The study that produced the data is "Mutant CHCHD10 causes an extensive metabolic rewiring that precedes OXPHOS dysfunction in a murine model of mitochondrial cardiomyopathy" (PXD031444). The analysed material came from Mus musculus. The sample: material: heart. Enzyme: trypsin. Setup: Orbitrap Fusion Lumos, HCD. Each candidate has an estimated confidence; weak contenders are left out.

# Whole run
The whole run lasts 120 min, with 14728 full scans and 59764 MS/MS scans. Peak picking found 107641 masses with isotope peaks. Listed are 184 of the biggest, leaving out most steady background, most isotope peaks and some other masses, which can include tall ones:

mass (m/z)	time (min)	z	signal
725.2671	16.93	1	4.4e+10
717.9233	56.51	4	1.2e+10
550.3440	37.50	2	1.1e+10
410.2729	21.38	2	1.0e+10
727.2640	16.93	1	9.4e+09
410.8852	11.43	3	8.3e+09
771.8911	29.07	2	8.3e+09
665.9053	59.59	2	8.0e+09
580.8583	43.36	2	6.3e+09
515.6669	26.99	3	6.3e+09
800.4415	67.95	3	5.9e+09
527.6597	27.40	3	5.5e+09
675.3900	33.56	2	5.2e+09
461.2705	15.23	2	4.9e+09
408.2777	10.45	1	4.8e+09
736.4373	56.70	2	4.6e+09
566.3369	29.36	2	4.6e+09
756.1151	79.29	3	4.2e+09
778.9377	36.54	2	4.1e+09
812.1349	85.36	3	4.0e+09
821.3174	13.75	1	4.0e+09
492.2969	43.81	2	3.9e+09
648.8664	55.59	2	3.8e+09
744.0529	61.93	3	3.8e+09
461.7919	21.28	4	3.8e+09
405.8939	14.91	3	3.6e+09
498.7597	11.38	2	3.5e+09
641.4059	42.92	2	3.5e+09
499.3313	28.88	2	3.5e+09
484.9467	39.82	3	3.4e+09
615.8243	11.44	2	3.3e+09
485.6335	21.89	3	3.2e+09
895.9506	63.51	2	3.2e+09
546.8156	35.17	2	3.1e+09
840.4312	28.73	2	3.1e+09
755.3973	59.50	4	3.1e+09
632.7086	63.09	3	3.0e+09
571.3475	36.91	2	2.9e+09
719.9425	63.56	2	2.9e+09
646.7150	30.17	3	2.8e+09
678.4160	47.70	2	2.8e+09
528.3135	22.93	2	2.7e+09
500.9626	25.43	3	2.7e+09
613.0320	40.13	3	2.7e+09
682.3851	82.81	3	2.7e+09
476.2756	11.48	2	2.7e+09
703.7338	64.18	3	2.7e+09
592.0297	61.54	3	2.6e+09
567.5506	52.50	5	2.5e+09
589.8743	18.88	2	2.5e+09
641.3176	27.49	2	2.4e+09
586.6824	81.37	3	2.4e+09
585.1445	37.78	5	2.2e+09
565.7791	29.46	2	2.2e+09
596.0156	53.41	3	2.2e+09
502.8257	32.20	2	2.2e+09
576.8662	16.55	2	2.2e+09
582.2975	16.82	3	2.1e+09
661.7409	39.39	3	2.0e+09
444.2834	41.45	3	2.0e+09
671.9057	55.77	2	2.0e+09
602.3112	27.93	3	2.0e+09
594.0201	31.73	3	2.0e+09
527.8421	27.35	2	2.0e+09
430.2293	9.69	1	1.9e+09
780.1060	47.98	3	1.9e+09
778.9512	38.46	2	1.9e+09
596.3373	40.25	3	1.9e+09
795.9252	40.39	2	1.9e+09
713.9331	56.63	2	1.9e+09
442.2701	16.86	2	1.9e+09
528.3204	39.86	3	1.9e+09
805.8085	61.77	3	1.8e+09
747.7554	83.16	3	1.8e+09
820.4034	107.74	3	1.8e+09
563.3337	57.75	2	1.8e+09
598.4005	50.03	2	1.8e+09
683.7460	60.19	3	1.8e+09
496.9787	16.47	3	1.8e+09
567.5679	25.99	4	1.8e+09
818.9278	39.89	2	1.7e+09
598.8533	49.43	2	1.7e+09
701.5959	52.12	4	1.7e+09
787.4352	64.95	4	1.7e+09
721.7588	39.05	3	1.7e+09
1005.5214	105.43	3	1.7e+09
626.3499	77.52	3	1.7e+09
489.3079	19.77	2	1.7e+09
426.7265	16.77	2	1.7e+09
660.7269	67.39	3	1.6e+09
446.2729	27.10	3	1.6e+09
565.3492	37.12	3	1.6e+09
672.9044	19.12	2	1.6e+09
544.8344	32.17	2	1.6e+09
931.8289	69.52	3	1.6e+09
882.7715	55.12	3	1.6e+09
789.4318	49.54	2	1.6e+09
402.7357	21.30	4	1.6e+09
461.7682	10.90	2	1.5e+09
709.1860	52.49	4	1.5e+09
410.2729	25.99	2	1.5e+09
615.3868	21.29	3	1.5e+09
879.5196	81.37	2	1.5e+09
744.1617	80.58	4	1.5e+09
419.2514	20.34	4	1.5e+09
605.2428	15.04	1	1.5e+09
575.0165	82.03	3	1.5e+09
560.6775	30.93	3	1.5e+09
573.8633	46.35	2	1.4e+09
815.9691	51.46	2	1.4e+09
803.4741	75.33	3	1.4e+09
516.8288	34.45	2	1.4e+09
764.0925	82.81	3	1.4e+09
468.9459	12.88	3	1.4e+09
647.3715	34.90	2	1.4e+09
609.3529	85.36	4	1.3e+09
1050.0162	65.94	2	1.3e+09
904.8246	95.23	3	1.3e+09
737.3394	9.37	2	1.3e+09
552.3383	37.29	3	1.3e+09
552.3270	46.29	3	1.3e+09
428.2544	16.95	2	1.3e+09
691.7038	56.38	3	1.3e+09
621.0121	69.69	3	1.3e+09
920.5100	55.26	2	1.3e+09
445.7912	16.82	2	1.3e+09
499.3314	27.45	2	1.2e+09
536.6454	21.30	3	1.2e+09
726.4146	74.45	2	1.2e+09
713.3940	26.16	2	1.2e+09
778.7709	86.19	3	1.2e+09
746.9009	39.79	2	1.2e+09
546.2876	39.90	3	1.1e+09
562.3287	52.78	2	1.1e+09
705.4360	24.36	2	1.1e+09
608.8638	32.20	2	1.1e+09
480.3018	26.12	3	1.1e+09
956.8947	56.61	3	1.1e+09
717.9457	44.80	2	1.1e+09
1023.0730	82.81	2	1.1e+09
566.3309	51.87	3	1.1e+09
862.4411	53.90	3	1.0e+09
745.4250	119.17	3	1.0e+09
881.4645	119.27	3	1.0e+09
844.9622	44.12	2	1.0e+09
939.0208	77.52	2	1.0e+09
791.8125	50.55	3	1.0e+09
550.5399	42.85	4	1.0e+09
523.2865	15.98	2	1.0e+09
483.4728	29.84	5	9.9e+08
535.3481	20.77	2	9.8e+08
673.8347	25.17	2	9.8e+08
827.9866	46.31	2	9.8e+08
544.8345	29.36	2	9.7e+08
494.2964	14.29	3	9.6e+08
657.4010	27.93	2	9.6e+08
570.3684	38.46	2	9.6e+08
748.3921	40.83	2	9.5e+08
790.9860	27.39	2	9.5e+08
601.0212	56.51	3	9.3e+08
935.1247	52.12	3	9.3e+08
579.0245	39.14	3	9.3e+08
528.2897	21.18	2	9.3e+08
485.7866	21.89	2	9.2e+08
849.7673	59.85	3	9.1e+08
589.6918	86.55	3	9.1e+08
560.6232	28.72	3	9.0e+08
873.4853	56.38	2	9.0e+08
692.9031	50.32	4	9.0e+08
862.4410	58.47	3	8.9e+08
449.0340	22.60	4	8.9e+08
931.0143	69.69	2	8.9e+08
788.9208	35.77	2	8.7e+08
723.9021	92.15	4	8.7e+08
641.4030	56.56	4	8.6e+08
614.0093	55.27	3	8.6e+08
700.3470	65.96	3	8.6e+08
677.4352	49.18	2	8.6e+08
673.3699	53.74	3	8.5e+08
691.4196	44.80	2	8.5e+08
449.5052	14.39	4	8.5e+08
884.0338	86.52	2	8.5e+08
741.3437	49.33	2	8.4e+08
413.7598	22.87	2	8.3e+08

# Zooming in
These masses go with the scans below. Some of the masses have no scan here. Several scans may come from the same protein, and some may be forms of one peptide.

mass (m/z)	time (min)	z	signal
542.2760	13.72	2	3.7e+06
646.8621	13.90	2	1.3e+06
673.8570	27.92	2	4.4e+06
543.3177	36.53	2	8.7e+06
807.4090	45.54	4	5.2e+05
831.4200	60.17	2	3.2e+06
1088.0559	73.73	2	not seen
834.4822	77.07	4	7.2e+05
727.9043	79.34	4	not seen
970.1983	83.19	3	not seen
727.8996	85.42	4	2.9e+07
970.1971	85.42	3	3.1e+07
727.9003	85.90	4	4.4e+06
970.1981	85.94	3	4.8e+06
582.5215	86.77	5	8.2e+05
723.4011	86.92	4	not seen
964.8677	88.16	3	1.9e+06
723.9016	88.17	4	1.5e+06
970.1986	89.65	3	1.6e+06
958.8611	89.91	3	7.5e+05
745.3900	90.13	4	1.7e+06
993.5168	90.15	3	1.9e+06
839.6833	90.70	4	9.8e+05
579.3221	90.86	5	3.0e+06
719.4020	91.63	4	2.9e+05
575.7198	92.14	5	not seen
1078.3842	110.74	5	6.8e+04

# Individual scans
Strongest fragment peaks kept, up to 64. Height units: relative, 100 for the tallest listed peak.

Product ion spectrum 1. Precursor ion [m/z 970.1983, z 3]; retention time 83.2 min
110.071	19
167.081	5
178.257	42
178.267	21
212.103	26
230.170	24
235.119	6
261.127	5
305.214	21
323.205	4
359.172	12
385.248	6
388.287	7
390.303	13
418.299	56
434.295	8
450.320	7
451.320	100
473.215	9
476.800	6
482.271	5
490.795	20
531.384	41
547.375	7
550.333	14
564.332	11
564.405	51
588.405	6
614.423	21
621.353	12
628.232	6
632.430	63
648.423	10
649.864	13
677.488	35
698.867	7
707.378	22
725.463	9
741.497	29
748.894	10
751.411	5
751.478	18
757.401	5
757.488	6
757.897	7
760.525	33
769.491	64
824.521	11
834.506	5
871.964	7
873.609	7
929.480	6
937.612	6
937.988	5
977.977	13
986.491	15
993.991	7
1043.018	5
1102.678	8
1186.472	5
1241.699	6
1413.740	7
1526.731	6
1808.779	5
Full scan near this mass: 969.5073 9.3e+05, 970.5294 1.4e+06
Suggested sequence: [TMTpro]-IITHPNFNGN[Deamidated]TLDNDIM[Oxidation]LIK[TMTpro] (almost certain, 99%)
From: Trypsin (P00761, Sus scrofa), a common contaminant
Ion assignments: 110.071 imm. H | 212.103 internal PN | 235.119 internal HP | 261.127 internal IM[Oxidation] | 305.214 tag ion | 359.172 internal PNF | 385.248 b4++ | 390.303 a1 | 418.299 b1 | 434.295 y1-NH3 | 451.320 y1 | 473.215 internal PNFN | 490.795 b6++ | 531.384 b2 | 547.375 y2-NH3 | 564.332 b7++ | 564.405 y2 | 614.423 b3-H2O | 621.353 b8++ | 632.430 b3 | 649.864 b9++ | 677.488 y3 | 698.867 b10-NH3++ | 707.378 b10++ | 741.497 a4 | 748.894 b11-H2O++ | 751.478 b4-H2O | 757.897 b11++ | 760.525 y4-CH4SO | 769.491 b4 | 824.521 y4 | 871.964 b13++ | 873.609 y5-CH4SO | 937.612 y5 | 977.977 b15-NH3++ | 986.491 b15++ | 1102.678 y7-CH4SO | 1241.699 b8 | 1413.740 b10

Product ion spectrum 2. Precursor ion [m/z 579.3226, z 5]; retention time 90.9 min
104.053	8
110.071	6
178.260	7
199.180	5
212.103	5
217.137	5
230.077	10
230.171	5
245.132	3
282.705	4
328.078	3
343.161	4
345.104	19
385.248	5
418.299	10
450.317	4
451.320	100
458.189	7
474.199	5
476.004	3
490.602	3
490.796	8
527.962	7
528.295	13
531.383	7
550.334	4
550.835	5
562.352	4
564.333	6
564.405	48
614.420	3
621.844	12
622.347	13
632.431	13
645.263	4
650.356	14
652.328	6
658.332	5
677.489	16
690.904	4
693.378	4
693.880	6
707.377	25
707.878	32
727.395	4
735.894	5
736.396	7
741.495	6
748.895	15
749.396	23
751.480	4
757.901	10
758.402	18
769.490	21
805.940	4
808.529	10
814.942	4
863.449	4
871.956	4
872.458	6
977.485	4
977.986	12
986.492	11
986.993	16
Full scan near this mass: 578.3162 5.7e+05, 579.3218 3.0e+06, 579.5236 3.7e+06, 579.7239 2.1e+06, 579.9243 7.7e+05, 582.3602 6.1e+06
Compared with scan 1, this peptide measures about 16.00 Da lighter. The peaks in common include that scan's b7++, b10++, b11++, b13++, b15++, y1, y2 and y3. Shifted by that mass: scan 1's y4 to 808.529.
Suggested sequence: [TMTpro]-IITHPNFN[Deamidated]GNTLDNDIMLIK[TMTpro] (almost certain, 98%)
From: Trypsin (P00761, Sus scrofa), a common contaminant
Ion assignments: 104.053 imm. M | 110.071 imm. H | 212.103 internal PN | 217.137 internal IM-CO | 230.077 internal DN | 245.132 internal IM | 282.705 y2++ | 343.161 internal LDN | 345.104 internal DND | 385.248 b4++ | 418.299 b1 | 451.320 y1 | 458.189 internal LDND | 474.199 internal PNFN[Deamidated] | 490.796 b6++ | 531.383 b2 | 564.333 b7++ | 564.405 y2 | 614.420 b3-H2O | 621.844 b8++ | 622.347 b8++ isotope | 632.431 b3 | 645.263 internal PNFN[Deamidated]GN | 650.356 b9++ | 677.489 y3 | 707.377 b10++ | 707.878 b10++ isotope | 741.495 a4 | 748.895 b11-H2O++ | 749.396 b11-H2O++ isotope | 751.480 b4-H2O | 757.901 b11++ | 758.402 b11++ isotope | 769.490 b4 | 808.529 y4 | 863.449 b13-NH3++ | 871.956 b13++ | 872.458 b13++ isotope | 977.485 b15-H2O++ | 977.986 b15-NH3++ | 986.492 b15++ | 986.993 b15++ isotope

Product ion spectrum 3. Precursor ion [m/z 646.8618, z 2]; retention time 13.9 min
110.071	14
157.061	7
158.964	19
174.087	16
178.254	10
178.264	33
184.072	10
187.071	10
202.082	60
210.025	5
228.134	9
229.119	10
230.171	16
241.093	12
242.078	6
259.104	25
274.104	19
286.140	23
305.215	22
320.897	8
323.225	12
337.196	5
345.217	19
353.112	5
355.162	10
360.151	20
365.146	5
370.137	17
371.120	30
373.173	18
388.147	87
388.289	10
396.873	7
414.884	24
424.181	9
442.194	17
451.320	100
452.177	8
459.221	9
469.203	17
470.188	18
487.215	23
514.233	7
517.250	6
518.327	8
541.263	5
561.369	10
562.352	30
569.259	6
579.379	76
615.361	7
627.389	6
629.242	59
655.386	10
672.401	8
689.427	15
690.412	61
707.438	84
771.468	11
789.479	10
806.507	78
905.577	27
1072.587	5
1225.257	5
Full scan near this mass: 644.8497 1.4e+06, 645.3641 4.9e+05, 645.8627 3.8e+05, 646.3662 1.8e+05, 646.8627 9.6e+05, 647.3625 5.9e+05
Suggested sequence: NSGEVVQQK[TMTpro] (almost certain, 99%)
From: Supervillin (Svil, Q8K4L3)
Ion assignments: 174.087 a2 | 184.072 b2-H2O | 187.071 internal GE | 202.082 b2 | 228.134 internal VQ | 229.119 internal EV | 241.093 b3-H2O | 242.078 b3-NH3 | 259.104 b3 | 274.104 internal SGE | 286.140 internal GEV | 305.215 tag ion | 360.151 a4 | 370.137 b4-H2O | 371.120 b4-NH3 | 373.173 internal SGEV | 388.147 b4 | 451.320 y1 | 459.221 a5 | 469.203 b5-H2O | 470.188 b5-NH3 | 487.215 b5 | 561.369 y2-H2O | 562.352 y2-NH3 | 569.259 b6-NH3 | 579.379 y2 | 689.427 y3-H2O | 690.412 y3-NH3 | 707.438 y3 | 789.479 y4-NH3 | 806.507 y4 | 905.577 y5

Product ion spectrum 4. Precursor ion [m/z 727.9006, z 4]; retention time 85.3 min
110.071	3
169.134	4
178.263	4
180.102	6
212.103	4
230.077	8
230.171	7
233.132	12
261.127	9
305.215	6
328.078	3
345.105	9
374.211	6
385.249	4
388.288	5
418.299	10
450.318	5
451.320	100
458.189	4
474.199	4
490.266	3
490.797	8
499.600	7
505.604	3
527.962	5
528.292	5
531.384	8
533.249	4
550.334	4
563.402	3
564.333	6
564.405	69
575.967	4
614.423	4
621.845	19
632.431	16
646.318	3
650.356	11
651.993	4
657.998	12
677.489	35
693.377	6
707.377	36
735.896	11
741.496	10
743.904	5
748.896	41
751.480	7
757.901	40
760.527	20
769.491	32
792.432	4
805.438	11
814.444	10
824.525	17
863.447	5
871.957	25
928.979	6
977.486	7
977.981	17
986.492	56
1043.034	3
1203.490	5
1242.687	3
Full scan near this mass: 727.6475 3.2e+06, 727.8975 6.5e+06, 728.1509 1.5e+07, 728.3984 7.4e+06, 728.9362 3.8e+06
The same neutral mass as scan 1, in a different charge state, but 2 min later. A modification may sit on another residue here, which would move the fragments between the two sites. Shared peaks include that scan's b10++, b11++, b13++, b15++, y1, y2, y3 and y4.
Suggested sequence: [TMTpro]-IITHPNFN[Deamidated]GNTLDNDIM[Oxidation]LIK[TMTpro] (almost certain, 98%)
From: Trypsin (P00761, Sus scrofa), a common contaminant
Ion assignments: 110.071 imm. H | 212.103 internal PN | 230.077 internal DN | 233.132 internal IM[Oxidation]-CO | 261.127 internal IM[Oxidation] | 305.215 tag ion | 345.105 internal DND | 374.211 internal IM[Oxidation]L | 385.249 b4++ | 418.299 b1 | 451.320 y1 | 458.189 internal LDND | 474.199 internal PNFN[Deamidated] | 490.797 b6++ | 531.384 b2 | 564.333 b7++ | 564.405 y2 | 614.423 b3-H2O | 621.845 b8++ | 632.431 b3 | 650.356 b9++ | 677.489 y3 | 707.377 b10++ | 741.496 a4 | 748.896 b11-H2O++ | 751.480 b4-H2O | 757.901 b11++ | 760.527 y4-CH4SO | 769.491 b4 | 805.438 y11++ | 814.444 b12++ | 824.525 y4 | 863.447 b13-NH3++ | 871.957 b13++ | 928.979 b14++ | 977.486 b15-H2O++ | 977.981 b15-NH3++ | 986.492 b15++ | 1043.034 b16++ | 1242.687 b8

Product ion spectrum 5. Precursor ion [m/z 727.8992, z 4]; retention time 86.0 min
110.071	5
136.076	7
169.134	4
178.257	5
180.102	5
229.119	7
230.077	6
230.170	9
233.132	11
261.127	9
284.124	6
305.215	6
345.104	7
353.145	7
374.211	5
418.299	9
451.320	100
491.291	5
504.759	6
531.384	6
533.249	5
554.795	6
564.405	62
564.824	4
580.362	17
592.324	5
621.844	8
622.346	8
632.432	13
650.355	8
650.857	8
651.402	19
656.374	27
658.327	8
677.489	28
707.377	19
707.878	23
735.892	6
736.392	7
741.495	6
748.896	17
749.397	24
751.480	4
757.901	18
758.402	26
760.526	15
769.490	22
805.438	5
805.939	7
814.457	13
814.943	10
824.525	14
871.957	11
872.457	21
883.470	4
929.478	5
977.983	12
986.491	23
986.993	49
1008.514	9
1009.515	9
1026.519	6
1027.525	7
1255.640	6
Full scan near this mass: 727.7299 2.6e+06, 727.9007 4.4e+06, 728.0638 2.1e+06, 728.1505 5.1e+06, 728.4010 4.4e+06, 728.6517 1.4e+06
Same neutral mass as scan 1, at another charge, but 3 min later. A modification may sit on another residue here, which would move the fragments between the two sites. The peaks in common include that scan's b10++, b11++, b13++, b15++, y1, y2, y3 and y4.
Suggested sequence: [TMTpro]-IITHPN[Deamidated]FNGNTLDNDIM[Oxidation]LIK[TMTpro] (highly likely, 85%) or [TMTpro]-IITHPNFN[Deamidated]GNTLDNDIM[Oxidation]LIK[TMTpro] (less likely, 10%)
From: Trypsin (P00761, Sus scrofa), a common contaminant
Ion assignments for the leading candidate: 110.071 imm. H | 229.119 internal LD | 230.077 internal DN | 233.132 internal IM[Oxidation]-CO | 261.127 internal IM[Oxidation] | 305.215 tag ion | 345.104 internal DND | 374.211 internal IM[Oxidation]L | 418.299 b1 | 451.320 y1 | 491.291 b6++ | 531.384 b2 | 564.405 y2 | 564.824 b7++ | 621.844 b8++ | 622.346 b8++ isotope | 632.432 b3 | 650.355 b9++ | 650.857 b9++ isotope | 677.489 y3 | 707.377 b10++ | 707.878 b10++ isotope | 741.495 a4 | 748.896 b11-H2O++ | 749.397 b11-H2O++ isotope | 751.480 b4-H2O | 757.901 b11++ | 758.402 b11++ isotope | 760.526 y4-CH4SO | 769.490 b4 | 805.438 y11++ | 805.939 y11++ isotope | 824.525 y4 | 871.957 b13++ | 872.457 b13++ isotope | 977.983 b15-NH3++ | 986.491 b15++ | 986.993 b15++ isotope

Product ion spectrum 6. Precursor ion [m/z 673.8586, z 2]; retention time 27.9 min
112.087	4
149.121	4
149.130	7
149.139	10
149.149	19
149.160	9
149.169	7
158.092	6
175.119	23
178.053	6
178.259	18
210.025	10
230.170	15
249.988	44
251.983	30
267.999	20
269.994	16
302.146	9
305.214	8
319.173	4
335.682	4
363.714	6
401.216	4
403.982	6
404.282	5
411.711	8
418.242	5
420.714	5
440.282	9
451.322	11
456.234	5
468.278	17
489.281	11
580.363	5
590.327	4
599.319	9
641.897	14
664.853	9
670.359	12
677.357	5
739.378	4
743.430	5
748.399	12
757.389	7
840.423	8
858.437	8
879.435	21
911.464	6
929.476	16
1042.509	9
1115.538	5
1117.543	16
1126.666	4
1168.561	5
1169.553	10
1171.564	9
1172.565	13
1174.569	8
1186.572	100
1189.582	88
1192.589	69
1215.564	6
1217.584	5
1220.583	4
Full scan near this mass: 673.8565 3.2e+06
Suggested sequence: [TMTpro]-YMASTAVGSR (almost certain, 99%)
From: Supervillin (Svil, Q8K4L3)
Ion assignments: 112.087 imm. R-NH3 | 158.092 y1-NH3 | 175.119 y1 | 302.146 y3-NH3 | 305.214 tag ion | 319.173 y3 | 401.216 y4-NH3 | 418.242 y4 | 440.282 a1 | 468.278 b1 | 489.281 y5 | 590.327 y6 | 599.319 b2 | 664.853 precursor-H2O++ | 670.359 b3 | 677.357 y7 | 739.378 b4-H2O | 748.399 y8 | 757.389 b4 | 840.423 b5-H2O | 858.437 b5 | 879.435 y9 | 911.464 b6-H2O | 929.476 b6

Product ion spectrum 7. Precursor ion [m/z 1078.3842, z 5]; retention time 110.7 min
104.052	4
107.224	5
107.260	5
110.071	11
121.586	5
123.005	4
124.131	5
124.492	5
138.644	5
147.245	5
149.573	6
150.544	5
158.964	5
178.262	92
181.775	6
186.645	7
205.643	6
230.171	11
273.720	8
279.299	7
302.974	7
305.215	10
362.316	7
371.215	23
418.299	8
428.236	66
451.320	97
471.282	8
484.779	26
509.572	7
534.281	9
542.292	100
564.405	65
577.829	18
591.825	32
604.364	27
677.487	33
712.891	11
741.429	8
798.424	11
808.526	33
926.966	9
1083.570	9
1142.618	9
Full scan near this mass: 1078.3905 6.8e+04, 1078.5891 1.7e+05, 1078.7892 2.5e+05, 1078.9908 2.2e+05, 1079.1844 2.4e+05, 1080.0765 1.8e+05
Compared with scan 2, the neutral mass is about 2495.31 Da heavier. Shared peaks include scan 2's b1, y1, y2, y3 and y4.
Suggested sequence: [TMTpro]-LGEHNIDVLEGNEQFINAAK[TMTpro]IITHPNFNGNTLDNDIMLIK[TMTpro] (highly likely, 90%)
From: Trypsin (P00761, Sus scrofa), a common contaminant
Ion assignments: 104.052 imm. M | 110.071 imm. H | 305.215 tag ion | 371.215 b4++ | 418.299 b1 | 428.236 b5++ | 451.320 y1 | 484.779 b6++ | 542.292 b7++ | 564.405 y2 | 591.825 b8++ | 604.364 b3 | 677.487 y3 | 712.891 b10++ | 741.429 b4 | 798.424 b12++ | 808.526 y4 | 926.966 b14++ | 1083.570 b7

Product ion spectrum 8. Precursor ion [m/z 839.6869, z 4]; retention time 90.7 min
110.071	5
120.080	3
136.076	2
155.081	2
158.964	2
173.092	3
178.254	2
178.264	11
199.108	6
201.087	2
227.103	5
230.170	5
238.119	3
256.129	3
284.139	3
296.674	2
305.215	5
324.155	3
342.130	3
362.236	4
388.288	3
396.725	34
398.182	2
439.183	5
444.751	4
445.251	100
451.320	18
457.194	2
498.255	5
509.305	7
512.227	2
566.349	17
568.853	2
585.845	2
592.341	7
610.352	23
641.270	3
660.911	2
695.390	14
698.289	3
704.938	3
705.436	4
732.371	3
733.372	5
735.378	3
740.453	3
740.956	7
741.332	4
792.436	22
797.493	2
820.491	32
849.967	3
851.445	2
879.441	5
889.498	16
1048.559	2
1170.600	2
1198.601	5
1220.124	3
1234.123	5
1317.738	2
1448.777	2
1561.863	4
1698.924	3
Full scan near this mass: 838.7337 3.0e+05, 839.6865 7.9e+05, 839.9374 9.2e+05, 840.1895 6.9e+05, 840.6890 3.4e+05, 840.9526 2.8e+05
Suggested sequence: [TMTpro]-GFTPIPGTIEMLHPWNNEGAPPEDK[TMTpro] (almost certain, 99%)
From: Desmoglein-2 (Dsg2, O55111)
Ion assignments: 110.071 imm. H | 120.080 imm. F | 155.081 internal PG | 199.108 internal TP | 227.103 internal PE | 238.119 internal PGT-H2O | 256.129 internal PGT | 284.139 internal PW | 305.215 tag ion | 324.155 internal PPE | 342.130 internal PED | 362.236 b1 | 396.725 y4++ | 398.182 internal PWN | 439.183 internal PPED | 445.251 y5++ | 451.320 y1 | 498.255 internal PGTIE | 509.305 b2 | 512.227 internal PWNN | 566.349 y2 | 592.341 b3-H2O | 610.352 b3 | 641.270 internal PWNNE | 695.390 y3 | 698.289 internal PWNNEG | 792.436 y4 | 820.491 b5 | 849.967 b13++ | 889.498 y5 | 1048.559 b16++ | 1198.601 b19++ | 1234.123 b20++ | 1317.738 b10 | 1448.777 b11 | 1561.863 b12 | 1698.924 b13

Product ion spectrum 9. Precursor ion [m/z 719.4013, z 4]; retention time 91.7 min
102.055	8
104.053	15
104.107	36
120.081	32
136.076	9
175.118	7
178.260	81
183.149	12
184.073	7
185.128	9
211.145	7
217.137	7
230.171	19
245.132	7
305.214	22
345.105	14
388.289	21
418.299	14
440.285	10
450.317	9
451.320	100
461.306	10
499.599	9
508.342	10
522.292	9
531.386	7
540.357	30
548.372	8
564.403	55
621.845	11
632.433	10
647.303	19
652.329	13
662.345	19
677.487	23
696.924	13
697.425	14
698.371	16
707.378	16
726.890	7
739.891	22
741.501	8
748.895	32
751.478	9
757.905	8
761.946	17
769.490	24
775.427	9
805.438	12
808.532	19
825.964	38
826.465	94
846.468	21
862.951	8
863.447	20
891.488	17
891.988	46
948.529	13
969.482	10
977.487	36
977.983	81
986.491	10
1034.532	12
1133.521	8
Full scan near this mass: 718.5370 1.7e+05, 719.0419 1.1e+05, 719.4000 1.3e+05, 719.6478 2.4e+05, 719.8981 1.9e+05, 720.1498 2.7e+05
Suggested sequence: [TMTpro]-IITHPN[Ammonia-loss]FNGNTLDNDIMLIK[TMTpro] (less likely, 25%) or [TMTpro]-IITHPNFN[Ammonia-loss]GNTLDNDIMLIK[TMTpro] (less likely, 25%) or [TMTpro]-IITHPNFNGN[Ammonia-loss]TLDNDIMLIK[TMTpro] (less likely, 25%)
From: Trypsin (P00761, Sus scrofa), a common contaminant, if the peptide is right
Ion assignments for the leading candidate: 104.053 imm. M | 120.081 imm. F | 305.214 tag ion | 345.105 internal DND | 418.299 b1 | 451.320 y1 | 461.306 y5++ | 531.386 b2 | 564.403 y2 | 632.433 b3 | 677.487 y3 | 698.371 b10++ | 739.891 b11-H2O++ | 748.895 b11++ | 751.478 b4-H2O | 769.490 b4 | 805.438 b12++ | 808.532 y4 | 825.964 y12++ | 862.951 b13++ | 977.487 b15++ | 977.983 b15++ isotope

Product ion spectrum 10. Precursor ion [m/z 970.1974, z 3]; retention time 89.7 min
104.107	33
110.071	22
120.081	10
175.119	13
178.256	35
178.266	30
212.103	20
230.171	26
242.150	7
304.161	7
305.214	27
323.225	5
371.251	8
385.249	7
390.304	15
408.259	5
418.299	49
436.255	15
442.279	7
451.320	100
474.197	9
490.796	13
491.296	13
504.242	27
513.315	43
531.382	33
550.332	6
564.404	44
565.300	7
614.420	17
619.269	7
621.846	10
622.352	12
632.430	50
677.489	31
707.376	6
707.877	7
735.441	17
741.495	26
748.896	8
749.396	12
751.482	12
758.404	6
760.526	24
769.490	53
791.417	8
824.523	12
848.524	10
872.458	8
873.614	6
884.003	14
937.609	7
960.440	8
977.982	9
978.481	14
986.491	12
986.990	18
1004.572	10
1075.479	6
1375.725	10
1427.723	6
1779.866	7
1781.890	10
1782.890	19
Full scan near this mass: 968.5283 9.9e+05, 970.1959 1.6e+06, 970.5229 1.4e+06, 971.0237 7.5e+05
Same neutral mass as scan 5, in a different charge state, but 4 min later. A modification may sit on another residue here, which would move the fragments between the two sites. Shared peaks include scan 5's b4, b8++, b10++, b15++, y1, y2, y3 and y4.
Suggested sequence: [TMTpro]-IITHPNFN[Deamidated]GNTLDNDIM[Oxidation]LIK[TMTpro] (highly likely, 95%)
From: Trypsin (P00761, Sus scrofa), a common contaminant
Ion assignments: 110.071 imm. H | 120.081 imm. F | 212.103 internal PN | 305.214 tag ion | 385.249 b4++ | 390.304 a1 | 418.299 b1 | 451.320 y1 | 474.197 internal PNFN[Deamidated] | 490.796 b6++ | 491.296 b6++ isotope | 531.382 b2 | 564.404 y2 | 614.420 b3-H2O | 621.846 b8++ | 622.352 b8++ isotope | 632.430 b3 | 677.489 y3 | 707.376 b10++ | 707.877 b10++ isotope | 741.495 a4 | 748.896 b11-H2O++ | 749.396 b11-H2O++ isotope | 751.482 b4-H2O | 760.526 y4-CH4SO | 769.490 b4 | 824.523 y4 | 848.524 b5-H2O | 873.614 y5-CH4SO | 937.609 y5 | 977.982 b15-NH3++ | 978.481 b15-NH3++ isotope | 986.491 b15++ | 986.990 b15++ isotope

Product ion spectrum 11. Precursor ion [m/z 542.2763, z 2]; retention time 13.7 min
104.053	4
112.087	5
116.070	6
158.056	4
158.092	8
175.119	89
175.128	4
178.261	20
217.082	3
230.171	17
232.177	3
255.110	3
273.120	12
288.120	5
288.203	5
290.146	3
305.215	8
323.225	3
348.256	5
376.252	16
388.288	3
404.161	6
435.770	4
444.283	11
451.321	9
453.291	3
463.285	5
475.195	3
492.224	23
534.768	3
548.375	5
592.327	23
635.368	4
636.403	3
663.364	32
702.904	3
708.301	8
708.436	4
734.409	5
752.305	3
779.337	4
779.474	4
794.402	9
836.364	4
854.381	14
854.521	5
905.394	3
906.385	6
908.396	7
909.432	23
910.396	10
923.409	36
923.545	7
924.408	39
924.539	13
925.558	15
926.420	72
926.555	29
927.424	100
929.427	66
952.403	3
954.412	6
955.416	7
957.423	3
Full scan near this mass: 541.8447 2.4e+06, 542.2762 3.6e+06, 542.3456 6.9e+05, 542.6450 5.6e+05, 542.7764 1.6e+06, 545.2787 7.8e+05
Suggested sequence: [TMTpro]-ASEAMDR (almost certain, 99%)
From: Desmoglein-2 (Dsg2, O55111)
Ion assignments: 104.053 imm. M | 112.087 imm. R-NH3 | 158.092 y1-NH3 | 175.119 y1 | 273.120 y2-NH3 | 288.120 internal SEA | 290.146 y2 | 305.215 tag ion | 348.256 a1 | 376.252 b1 | 404.161 y3-NH3 | 463.285 b2 | 475.195 y4-NH3 | 492.224 y4 | 592.327 b3 | 635.368 a4 | 663.364 b4 | 708.301 y6 | 794.402 b5 | 909.432 b6

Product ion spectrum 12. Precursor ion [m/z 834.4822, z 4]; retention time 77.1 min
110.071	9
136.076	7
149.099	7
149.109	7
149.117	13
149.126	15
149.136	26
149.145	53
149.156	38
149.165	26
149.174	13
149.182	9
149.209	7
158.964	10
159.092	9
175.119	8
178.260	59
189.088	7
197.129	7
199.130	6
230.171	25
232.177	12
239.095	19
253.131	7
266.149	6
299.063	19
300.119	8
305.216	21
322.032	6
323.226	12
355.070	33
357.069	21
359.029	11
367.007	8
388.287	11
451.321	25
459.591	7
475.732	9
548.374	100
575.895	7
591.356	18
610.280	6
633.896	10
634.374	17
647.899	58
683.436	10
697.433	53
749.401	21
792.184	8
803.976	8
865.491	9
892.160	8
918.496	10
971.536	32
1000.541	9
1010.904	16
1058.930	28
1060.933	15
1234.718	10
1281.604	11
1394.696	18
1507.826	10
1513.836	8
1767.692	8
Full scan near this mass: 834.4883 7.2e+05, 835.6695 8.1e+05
Suggested sequence: [TMTpro]-LTDDK[TMTpro]LVPDDDYWGK[TMTpro]IPK[TMTpro] (almost certain, 99%)
From: Supervillin (Svil, Q8K4L3)
Ion assignments: 136.076 imm. Y | 159.092 imm. W | 305.216 tag ion | 451.321 y1 | 548.374 y2 | 575.895 y5++ | 591.356 b5++ | 634.374 b3 | 647.899 b6++ | 697.433 b7++ | 749.401 b4 | 865.491 y9++ | 892.160 b15+++ | 918.496 b11++ | 971.536 y11++

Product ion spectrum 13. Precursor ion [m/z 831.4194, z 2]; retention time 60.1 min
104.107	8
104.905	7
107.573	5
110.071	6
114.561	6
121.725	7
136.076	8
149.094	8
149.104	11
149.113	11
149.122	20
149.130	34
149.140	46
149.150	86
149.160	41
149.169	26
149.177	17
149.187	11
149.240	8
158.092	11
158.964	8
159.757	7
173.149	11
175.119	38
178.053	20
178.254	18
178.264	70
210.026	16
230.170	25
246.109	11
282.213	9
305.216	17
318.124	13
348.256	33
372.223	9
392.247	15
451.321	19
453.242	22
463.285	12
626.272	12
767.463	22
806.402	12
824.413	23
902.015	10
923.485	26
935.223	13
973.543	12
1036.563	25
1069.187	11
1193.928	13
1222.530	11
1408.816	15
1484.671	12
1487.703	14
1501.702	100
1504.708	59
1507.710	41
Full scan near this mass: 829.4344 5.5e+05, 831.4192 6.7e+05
Suggested sequence: [TMTpro]-SAMETVLQYC[Carbamidomethyl]R (almost certain, 99%)
From: Supervillin (Svil, Q8K4L3)
Ion assignments: 136.076 imm. Y | 158.092 y1-NH3 | 175.119 y1 | 305.216 tag ion | 318.124 y2-NH3 | 392.247 b1 | 463.285 b2 | 626.272 y4 | 806.402 b5-H2O | 824.413 b5 | 923.485 b6 | 1036.563 b7 | 1487.703 b10

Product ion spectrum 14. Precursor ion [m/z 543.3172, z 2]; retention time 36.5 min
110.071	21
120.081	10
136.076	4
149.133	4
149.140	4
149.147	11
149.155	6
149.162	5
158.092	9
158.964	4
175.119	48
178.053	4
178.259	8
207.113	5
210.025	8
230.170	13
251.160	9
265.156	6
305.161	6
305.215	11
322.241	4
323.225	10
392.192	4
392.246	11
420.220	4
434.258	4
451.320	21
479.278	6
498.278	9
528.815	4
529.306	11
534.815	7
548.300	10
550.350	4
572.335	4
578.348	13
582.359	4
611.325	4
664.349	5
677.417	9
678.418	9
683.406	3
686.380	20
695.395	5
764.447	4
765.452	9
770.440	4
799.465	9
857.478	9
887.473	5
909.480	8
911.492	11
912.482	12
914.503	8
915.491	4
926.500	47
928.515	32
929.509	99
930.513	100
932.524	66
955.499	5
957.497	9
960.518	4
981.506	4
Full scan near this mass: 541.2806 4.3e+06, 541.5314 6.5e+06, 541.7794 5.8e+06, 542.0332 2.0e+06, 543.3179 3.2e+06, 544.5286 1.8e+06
Suggested sequence: [TMTpro]-SSVVSFR (almost certain, 98%)
From: Desmoglein-2 (Dsg2, O55111)
Ion assignments: 120.081 imm. F | 158.092 y1-NH3 | 175.119 y1 | 305.161 y2-NH3 | 305.215 tag ion | 392.192 y3-NH3 | 392.246 b1 | 479.278 b2 | 550.350 a3 | 578.348 b3 | 677.417 b4 | 764.447 b5

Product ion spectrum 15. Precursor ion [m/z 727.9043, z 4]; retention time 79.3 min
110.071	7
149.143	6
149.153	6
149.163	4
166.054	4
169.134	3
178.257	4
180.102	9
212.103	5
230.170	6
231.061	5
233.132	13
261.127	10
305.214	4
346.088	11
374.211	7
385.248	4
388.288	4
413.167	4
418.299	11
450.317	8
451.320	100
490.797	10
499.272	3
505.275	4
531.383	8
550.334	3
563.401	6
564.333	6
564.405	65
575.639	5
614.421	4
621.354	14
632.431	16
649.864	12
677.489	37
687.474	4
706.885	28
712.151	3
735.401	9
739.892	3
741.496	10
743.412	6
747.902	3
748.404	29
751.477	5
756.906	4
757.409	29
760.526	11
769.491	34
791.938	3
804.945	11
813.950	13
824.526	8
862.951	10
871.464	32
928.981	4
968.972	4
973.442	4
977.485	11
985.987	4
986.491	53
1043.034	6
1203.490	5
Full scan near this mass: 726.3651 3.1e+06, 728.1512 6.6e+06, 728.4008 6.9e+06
Same precursor as scan 4, but 6 min earlier. A modification may sit on another residue here, which would move the fragments between the two sites. Shared peaks include scan 4's b7++, b14++, b15++, b16++, y1, y2, y3 and y4.
Suggested sequence: [TMTpro]-IITHPNFNGNTLDN[Deamidated]DIM[Oxidation]LIK[TMTpro] (more likely than not, 70%) or [TMTpro]-IITHPNFNGNTLDNDIM[Oxidation]LIK[TMTpro] selected as M+1 (less likely, 20%)
From: Trypsin (P00761, Sus scrofa), a common contaminant
Ion assignments for the leading candidate: 110.071 imm. H | 212.103 internal PN | 231.061 internal DN[Deamidated] | 233.132 internal IM[Oxidation]-CO | 261.127 internal IM[Oxidation] | 305.214 tag ion | 346.088 internal DN[Deamidated]D | 374.211 internal IM[Oxidation]L | 385.248 b4++ | 418.299 b1 | 451.320 y1 | 490.797 b6++ | 531.383 b2 | 564.333 b7++ | 564.405 y2 | 614.421 b3-H2O | 621.354 b8++ | 632.431 b3 | 649.864 b9++ | 677.489 y3 | 706.885 b10++ | 741.496 a4 | 748.404 b11-H2O++ | 751.477 b4-H2O | 757.409 b11++ | 760.526 y4-CH4SO | 769.491 b4 | 804.945 b12-H2O++ | 813.950 b12++ | 824.526 y4 | 862.951 b13-NH3++ | 871.464 b13++ | 928.981 b14++ | 977.485 b15-H2O++ | 986.491 b15++ | 1043.034 b16++

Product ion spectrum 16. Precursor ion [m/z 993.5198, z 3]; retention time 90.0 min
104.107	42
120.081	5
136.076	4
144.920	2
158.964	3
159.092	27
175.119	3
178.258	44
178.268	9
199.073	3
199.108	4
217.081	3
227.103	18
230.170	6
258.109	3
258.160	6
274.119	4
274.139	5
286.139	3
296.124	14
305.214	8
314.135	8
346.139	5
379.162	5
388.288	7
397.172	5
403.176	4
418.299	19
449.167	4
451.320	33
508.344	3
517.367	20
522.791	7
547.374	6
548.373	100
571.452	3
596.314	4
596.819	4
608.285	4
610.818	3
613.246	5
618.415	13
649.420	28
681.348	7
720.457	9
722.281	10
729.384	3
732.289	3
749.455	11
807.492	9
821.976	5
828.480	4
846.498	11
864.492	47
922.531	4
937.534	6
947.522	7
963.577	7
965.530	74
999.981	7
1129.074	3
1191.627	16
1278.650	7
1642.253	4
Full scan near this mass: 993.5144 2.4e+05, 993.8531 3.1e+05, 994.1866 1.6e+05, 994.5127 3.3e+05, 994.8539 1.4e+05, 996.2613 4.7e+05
Suggested sequence: [TMTpro]-LVTMDTPESTSEFSWVGSATPK[TMTpro] (almost certain, 99%)
From: Supervillin (Svil, Q8K4L3)
Ion assignments: 120.081 imm. F | 159.092 imm. W | 199.073 internal DT-H2O | 199.108 internal TP | 217.081 internal DT | 227.103 internal PE | 274.119 internal SW | 296.124 internal DTP-H2O | 305.214 tag ion | 314.135 internal DTP | 418.299 b1 | 449.167 internal TMDT | 451.320 y1 | 517.367 b2 | 548.373 y2 | 618.415 b3 | 649.420 y3 | 720.457 y4 | 749.455 b4 | 807.492 y5 | 846.498 y6-H2O | 937.534 a6 | 947.522 b6-H2O | 963.577 y7 | 965.530 b6 | 1191.627 b8 | 1278.650 b9

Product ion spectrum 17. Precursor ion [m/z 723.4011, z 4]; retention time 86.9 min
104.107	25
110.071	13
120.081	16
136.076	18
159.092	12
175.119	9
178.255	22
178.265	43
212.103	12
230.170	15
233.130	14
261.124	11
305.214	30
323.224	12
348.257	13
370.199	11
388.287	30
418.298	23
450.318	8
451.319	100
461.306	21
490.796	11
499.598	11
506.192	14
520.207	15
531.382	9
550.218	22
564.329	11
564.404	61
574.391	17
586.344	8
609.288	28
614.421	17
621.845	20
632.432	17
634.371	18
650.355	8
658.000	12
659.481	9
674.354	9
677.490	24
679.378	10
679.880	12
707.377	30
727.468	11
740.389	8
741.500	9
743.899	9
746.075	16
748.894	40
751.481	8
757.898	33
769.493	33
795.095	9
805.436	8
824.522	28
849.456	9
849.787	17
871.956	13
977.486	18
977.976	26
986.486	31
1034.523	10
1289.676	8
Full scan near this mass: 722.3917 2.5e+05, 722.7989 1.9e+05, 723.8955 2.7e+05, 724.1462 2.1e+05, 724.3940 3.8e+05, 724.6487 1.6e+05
Against scan 5, this peptide measures about 17.99 Da lighter. The peaks in common include that scan's b1, b2, b3, b4, y1, y2, y3 and y4. Shifted by that mass, divided by the ion's charge: that scan's b11++ to 748.894, b15++ to 977.486.
Suggested sequence: [TMTpro]-IITHPNFNGN[Ammonia-loss]TLDNDIM[Oxidation]LIK[TMTpro] (about even, 60%) or [TMTpro]-IITHPNFN[Ammonia-loss]GNTLDNDIM[Oxidation]LIK[TMTpro] (less likely, 10%)
From: Trypsin (P00761, Sus scrofa), a common contaminant, if the peptide is right
Ion assignments for the leading candidate: 110.071 imm. H | 120.081 imm. F | 305.214 tag ion | 418.298 b1 | 451.319 y1 | 490.796 b6++ | 531.382 b2 | 564.329 b7++ | 564.404 y2 | 614.421 b3-H2O | 632.432 b3 | 659.481 y3-H2O | 677.490 y3 | 748.894 b11++ | 751.481 b4-H2O | 769.493 b4 | 805.436 b12++ | 824.522 y4 | 977.486 b15++

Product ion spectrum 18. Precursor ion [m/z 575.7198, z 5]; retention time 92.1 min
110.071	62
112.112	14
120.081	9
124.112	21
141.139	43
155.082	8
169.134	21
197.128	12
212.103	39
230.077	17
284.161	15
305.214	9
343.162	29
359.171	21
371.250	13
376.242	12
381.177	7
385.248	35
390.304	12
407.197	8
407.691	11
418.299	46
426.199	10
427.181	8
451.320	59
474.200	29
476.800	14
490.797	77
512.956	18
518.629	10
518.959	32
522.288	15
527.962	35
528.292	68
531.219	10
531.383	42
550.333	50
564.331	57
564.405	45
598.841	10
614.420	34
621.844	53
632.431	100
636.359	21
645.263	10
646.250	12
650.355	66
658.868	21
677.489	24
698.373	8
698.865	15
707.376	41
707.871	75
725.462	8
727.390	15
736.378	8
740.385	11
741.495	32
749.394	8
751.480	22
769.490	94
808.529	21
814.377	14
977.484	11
Suggested sequence: [TMTpro]-IITHPNFNGN[Ammonia-loss]TLDNDIMLIK[TMTpro] (less likely, 30%) or [TMTpro]-IITHPNFN[Ammonia-loss]GNTLDNDIMLIK[TMTpro] (less likely, 30%) or [TMTpro]-IITHPNFNGNTLDN[Ammonia-loss]DIMLIK[TMTpro] (less likely, 10%)
From: Trypsin (P00761, Sus scrofa), a common contaminant, if the peptide is right
Ion assignments for the leading candidate: 110.071 imm. H | 120.081 imm. F | 212.103 internal PN | 230.077 internal DN | 305.214 tag ion | 343.162 internal LDN | 359.171 internal PNF | 376.242 b4-H2O++ | 385.248 b4++ | 390.304 a1 | 418.299 b1 | 427.181 internal N[Ammonia-loss]TLD | 451.320 y1 | 474.200 internal NDIM | 490.797 b6++ | 531.383 b2 | 564.331 b7++ | 564.405 y2 | 614.420 b3-H2O | 632.431 b3 | 677.489 y3 | 698.373 b10++ | 740.385 b11-NH3++ | 741.495 a4 | 751.480 b4-H2O | 769.490 b4 | 808.529 y4 | 977.484 b15++

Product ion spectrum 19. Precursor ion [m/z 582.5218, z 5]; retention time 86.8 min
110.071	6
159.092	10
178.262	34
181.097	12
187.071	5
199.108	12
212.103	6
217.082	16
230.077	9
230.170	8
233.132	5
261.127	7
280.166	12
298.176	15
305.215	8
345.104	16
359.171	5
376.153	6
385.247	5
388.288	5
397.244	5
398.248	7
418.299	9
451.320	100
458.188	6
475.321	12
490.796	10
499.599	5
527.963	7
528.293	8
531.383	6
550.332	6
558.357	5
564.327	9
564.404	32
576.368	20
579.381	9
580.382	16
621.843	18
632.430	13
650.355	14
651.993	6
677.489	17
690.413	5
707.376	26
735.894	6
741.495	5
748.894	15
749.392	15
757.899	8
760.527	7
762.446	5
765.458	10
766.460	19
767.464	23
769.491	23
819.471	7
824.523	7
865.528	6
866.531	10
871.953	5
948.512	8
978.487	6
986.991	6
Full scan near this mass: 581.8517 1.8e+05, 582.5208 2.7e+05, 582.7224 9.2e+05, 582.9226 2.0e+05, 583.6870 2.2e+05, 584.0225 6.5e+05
Same neutral mass as scan 1, at another charge, but 4 min later. A modification may sit on another residue here, which would move the fragments between the two sites. Recurring here: that scan's b7++, b10++, b11++, b13++, y1, y2, y3 and y4.
Suggested sequence: [TMTpro]-IITHPNFN[Deamidated]GNTLDNDIM[Oxidation]LIK[TMTpro] (almost certain, 98%)
From: Trypsin (P00761, Sus scrofa), a common contaminant
Ion assignments: 110.071 imm. H | 212.103 internal PN | 230.077 internal DN | 233.132 internal IM[Oxidation]-CO | 261.127 internal IM[Oxidation] | 305.215 tag ion | 345.104 internal DND | 359.171 internal PNF | 376.153 internal DIM[Oxidation] | 385.247 b4++ | 418.299 b1 | 451.320 y1 | 458.188 internal LDND | 490.796 b6++ | 531.383 b2 | 564.327 b7++ | 564.404 y2 | 621.843 b8++ | 632.430 b3 | 650.355 b9++ | 677.489 y3 | 707.376 b10++ | 741.495 a4 | 748.894 b11-H2O++ | 749.392 b11-NH3++ | 757.899 b11++ | 760.527 y4-CH4SO | 769.491 b4 | 824.523 y4 | 871.953 b13++

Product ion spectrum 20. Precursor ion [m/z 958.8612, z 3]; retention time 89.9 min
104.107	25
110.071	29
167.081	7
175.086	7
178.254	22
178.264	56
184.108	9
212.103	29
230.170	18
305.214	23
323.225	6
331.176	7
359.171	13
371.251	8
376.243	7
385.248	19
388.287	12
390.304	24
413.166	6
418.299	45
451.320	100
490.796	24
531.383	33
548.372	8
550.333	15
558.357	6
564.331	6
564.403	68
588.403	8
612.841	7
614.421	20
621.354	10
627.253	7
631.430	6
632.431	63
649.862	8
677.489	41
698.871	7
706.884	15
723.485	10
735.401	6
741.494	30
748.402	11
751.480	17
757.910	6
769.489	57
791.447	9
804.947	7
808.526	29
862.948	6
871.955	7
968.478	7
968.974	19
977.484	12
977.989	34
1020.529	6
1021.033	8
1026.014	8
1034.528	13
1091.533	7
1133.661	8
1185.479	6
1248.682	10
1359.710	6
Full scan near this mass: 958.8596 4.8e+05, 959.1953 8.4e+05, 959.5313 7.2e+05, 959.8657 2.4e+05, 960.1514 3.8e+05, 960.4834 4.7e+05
Compared with scan 2, this peptide measures about 18.01 Da lighter. The peaks in common include that scan's b4, b4++, b6++, b7++, y1, y2, y3 and y4. Shifted by that mass, divided by the ion's charge: scan 2's b15++ to 977.484.
Suggested sequence: [TMTpro]-IITHPNFNGNTLDN[Ammonia-loss]DIMLIK[TMTpro] (about even, 60%)
From: Trypsin (P00761, Sus scrofa), a common contaminant, if the peptide is right
Ion assignments: 110.071 imm. H | 184.108 internal PN-CO | 212.103 internal PN | 305.214 tag ion | 359.171 internal PNF | 376.243 b4-H2O++ | 385.248 b4++ | 390.304 a1 | 418.299 b1 | 451.320 y1 | 490.796 b6++ | 531.383 b2 | 564.331 b7++ | 564.403 y2 | 612.841 b8-NH3++ | 614.421 b3-H2O | 621.354 b8++ | 632.431 b3 | 649.862 b9++ | 677.489 y3 | 706.884 b10++ | 741.494 a4 | 748.402 b11-H2O++ | 751.480 b4-H2O | 769.489 b4 | 804.947 b12-H2O++ | 808.526 y4 | 862.948 b13-NH3++ | 968.478 b15-H2O++ | 968.974 b15-NH3++ | 977.484 b15++ | 1133.661 y7 | 1248.682 y8

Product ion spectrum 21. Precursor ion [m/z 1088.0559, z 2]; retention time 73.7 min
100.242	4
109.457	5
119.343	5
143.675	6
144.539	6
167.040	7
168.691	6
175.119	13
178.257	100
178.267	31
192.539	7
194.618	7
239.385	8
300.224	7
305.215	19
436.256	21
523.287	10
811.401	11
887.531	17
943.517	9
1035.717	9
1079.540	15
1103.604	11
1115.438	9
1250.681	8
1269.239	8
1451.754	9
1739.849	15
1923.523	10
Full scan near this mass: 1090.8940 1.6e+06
Suggested sequence: [TMTpro]-MSSNSNFSEVTLAGLASR (highly likely, 90%)
From: Supervillin (Svil, Q8K4L3)
Ion assignments: 175.119 y1 | 305.215 tag ion | 436.256 b1 | 523.287 b2 | 811.401 b5 | 887.531 y9 | 1079.540 precursor-NH3++ | 1103.604 y11 | 1250.681 y12 | 1451.754 y14 | 1739.849 y17

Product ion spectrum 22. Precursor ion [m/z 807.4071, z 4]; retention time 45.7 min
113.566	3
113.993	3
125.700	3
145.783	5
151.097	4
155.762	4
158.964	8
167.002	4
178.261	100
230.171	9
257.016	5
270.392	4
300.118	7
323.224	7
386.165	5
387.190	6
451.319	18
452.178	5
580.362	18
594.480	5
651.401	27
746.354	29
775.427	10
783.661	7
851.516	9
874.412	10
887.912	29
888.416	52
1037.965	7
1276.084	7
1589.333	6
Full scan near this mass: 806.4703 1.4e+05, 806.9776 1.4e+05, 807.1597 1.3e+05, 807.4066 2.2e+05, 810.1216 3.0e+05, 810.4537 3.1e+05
Suggested sequence: [TMTpro]-DQANEGRESAEPGEPDSSTLSLAEK[TMTpro] selected as M+1 (highly likely, 90%)
From: Supervillin (Svil, Q8K4L3)
Ion assignments: 300.118 internal PDS | 451.319 y1 | 580.362 y2 | 651.401 y3 | 746.354 b11++ | 851.516 y5 | 887.912 b14++ | 888.416 b14++ isotope

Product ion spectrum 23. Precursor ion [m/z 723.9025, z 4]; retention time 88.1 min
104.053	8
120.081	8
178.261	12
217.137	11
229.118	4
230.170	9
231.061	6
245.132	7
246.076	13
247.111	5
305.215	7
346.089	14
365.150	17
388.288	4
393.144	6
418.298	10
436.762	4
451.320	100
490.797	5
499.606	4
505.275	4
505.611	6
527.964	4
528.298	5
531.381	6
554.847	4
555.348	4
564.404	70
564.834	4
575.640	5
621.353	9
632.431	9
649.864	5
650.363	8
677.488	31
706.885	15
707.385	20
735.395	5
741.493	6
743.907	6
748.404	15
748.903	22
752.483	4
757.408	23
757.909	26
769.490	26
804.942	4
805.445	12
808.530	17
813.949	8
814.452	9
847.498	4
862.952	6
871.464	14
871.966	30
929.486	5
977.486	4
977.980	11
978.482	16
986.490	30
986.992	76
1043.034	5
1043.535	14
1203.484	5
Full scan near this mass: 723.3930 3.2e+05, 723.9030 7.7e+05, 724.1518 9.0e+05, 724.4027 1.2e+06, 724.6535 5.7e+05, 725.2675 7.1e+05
The same neutral mass as scan 2, in a different charge state, but 3 min earlier. A modification may sit on another residue here, which would move the fragments between the two sites. The peaks in common include that scan's b3, b4, b6++, b15++, y1, y2, y3 and y4.
Suggested sequence: [TMTpro]-IITHPNFNGNTLDN[Deamidated]DIMLIK[TMTpro] (highly likely, 90%)
From: Trypsin (P00761, Sus scrofa), a common contaminant
Ion assignments: 104.053 imm. M | 120.081 imm. F | 217.137 internal IM-CO | 229.118 internal LD | 231.061 internal DN[Deamidated] | 245.132 internal IM | 305.215 tag ion | 346.089 internal DN[Deamidated]D | 418.298 b1 | 451.320 y1 | 490.797 b6++ | 531.381 b2 | 564.404 y2 | 621.353 b8++ | 632.431 b3 | 649.864 b9++ | 677.488 y3 | 706.885 b10++ | 707.385 b10++ isotope | 741.493 a4 | 748.404 b11-H2O++ | 748.903 b11-NH3++ | 757.408 b11++ | 757.909 b11++ isotope | 769.490 b4 | 804.942 b12-H2O++ | 808.530 y4 | 813.949 b12++ | 814.452 b12++ isotope | 862.952 b13-NH3++ | 871.464 b13++ | 977.486 b15-H2O++ | 977.980 b15-NH3++ | 978.482 b15-NH3++ isotope | 986.490 b15++ | 1043.034 b16++

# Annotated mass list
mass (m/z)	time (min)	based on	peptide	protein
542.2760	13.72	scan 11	[TMTpro]-ASEAMDR	Dsg2
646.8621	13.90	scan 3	NSGEVVQQK[TMTpro]	Svil
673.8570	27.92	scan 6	[TMTpro]-YMASTAVGSR	Svil
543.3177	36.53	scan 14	[TMTpro]-SSVVSFR	Dsg2
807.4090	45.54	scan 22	[TMTpro]-DQANEGRESAEPGEPDSSTLSLAEK[TMTpro] selected as M+1	Svil
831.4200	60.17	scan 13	[TMTpro]-SAMETVLQYC[Carbamidomethyl]R	Svil
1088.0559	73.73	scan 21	[TMTpro]-MSSNSNFSEVTLAGLASR	Svil
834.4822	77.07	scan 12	[TMTpro]-LTDDK[TMTpro]LVPDDDYWGK[TMTpro]IPK[TMTpro]	Svil
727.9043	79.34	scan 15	[TMTpro]-IITHPNFNGNTLDN[Deamidated]DIM[Oxidation]LIK[TMTpro] (uncertain)	Trypsin (P00761) of Sus scrofa, a contaminant
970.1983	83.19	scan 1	[TMTpro]-IITHPNFNGN[Deamidated]TLDNDIM[Oxidation]LIK[TMTpro]	Trypsin (P00761) of Sus scrofa, a contaminant
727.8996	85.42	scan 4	[TMTpro]-IITHPNFN[Deamidated]GNTLDNDIM[Oxidation]LIK[TMTpro]	Trypsin (P00761) of Sus scrofa, a contaminant
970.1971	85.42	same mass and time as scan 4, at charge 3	[TMTpro]-IITHPNFN[Deamidated]GNTLDNDIM[Oxidation]LIK[TMTpro]	Trypsin (P00761) of Sus scrofa, a contaminant
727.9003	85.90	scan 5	[TMTpro]-IITHPN[Deamidated]FNGNTLDNDIM[Oxidation]LIK[TMTpro] (site uncertain)	Trypsin (P00761) of Sus scrofa, a contaminant
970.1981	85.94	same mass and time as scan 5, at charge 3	[TMTpro]-IITHPN[Deamidated]FNGNTLDNDIM[Oxidation]LIK[TMTpro] (site uncertain)	Trypsin (P00761) of Sus scrofa, a contaminant
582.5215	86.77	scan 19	[TMTpro]-IITHPNFN[Deamidated]GNTLDNDIM[Oxidation]LIK[TMTpro]	Trypsin (P00761) of Sus scrofa, a contaminant
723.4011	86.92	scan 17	[TMTpro]-IITHPNFNGN[Ammonia-loss]TLDNDIM[Oxidation]LIK[TMTpro] (uncertain)	Trypsin (P00761) of Sus scrofa, a contaminant, if the peptide is right
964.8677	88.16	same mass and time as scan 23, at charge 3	[TMTpro]-IITHPNFNGNTLDN[Deamidated]DIMLIK[TMTpro]	Trypsin (P00761) of Sus scrofa, a contaminant
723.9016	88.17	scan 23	[TMTpro]-IITHPNFNGNTLDN[Deamidated]DIMLIK[TMTpro]	Trypsin (P00761) of Sus scrofa, a contaminant
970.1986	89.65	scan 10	[TMTpro]-IITHPNFN[Deamidated]GNTLDNDIM[Oxidation]LIK[TMTpro]	Trypsin (P00761) of Sus scrofa, a contaminant
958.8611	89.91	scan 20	[TMTpro]-IITHPNFNGNTLDN[Ammonia-loss]DIMLIK[TMTpro] (uncertain)	Trypsin (P00761) of Sus scrofa, a contaminant, if the peptide is right
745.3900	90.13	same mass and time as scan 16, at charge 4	[TMTpro]-LVTMDTPESTSEFSWVGSATPK[TMTpro]	Svil
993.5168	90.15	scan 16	[TMTpro]-LVTMDTPESTSEFSWVGSATPK[TMTpro]	Svil
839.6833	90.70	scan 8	[TMTpro]-GFTPIPGTIEMLHPWNNEGAPPEDK[TMTpro]	Dsg2
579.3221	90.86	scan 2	[TMTpro]-IITHPNFN[Deamidated]GNTLDNDIMLIK[TMTpro]	Trypsin (P00761) of Sus scrofa, a contaminant
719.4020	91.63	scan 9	[TMTpro]-IITHPN[Ammonia-loss]FNGNTLDNDIMLIK[TMTpro] (only a guess)	Trypsin (P00761) of Sus scrofa, a contaminant, if the peptide is right
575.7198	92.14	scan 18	[TMTpro]-IITHPNFNGN[Ammonia-loss]TLDNDIMLIK[TMTpro] (only a guess)	Trypsin (P00761) of Sus scrofa, a contaminant, if the peptide is right
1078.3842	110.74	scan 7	[TMTpro]-LGEHNIDVLEGNEQFINAAK[TMTpro]IITHPNFNGNTLDNDIMLIK[TMTpro]	Trypsin (P00761) of Sus scrofa, a contaminant

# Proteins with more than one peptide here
- Scans 1, 2, 4, 5, 7, 10, 15, 19 and 23: 2 peptides of Trypsin (P00761, Sus scrofa), a common contaminant. These scans cover residues 58-97 of its 231 residues. Scans 9, 17, 18 and 20 may belong here too.
- Scans 3, 6, 12, 13, 16, 21 and 22: 7 peptides of Supervillin (Svil, Q8K4L3). These scans cover residues 359-380, 753-777, 1354-1371, 1524-1541, 1648-1656, 1743-1752 and 2038-2048 of its 2170 residues.
- Scans 8, 11 and 14: 3 peptides of Desmoglein-2 (Dsg2, O55111). These scans cover residues 395-408 and 648-672 of its 1122 residues.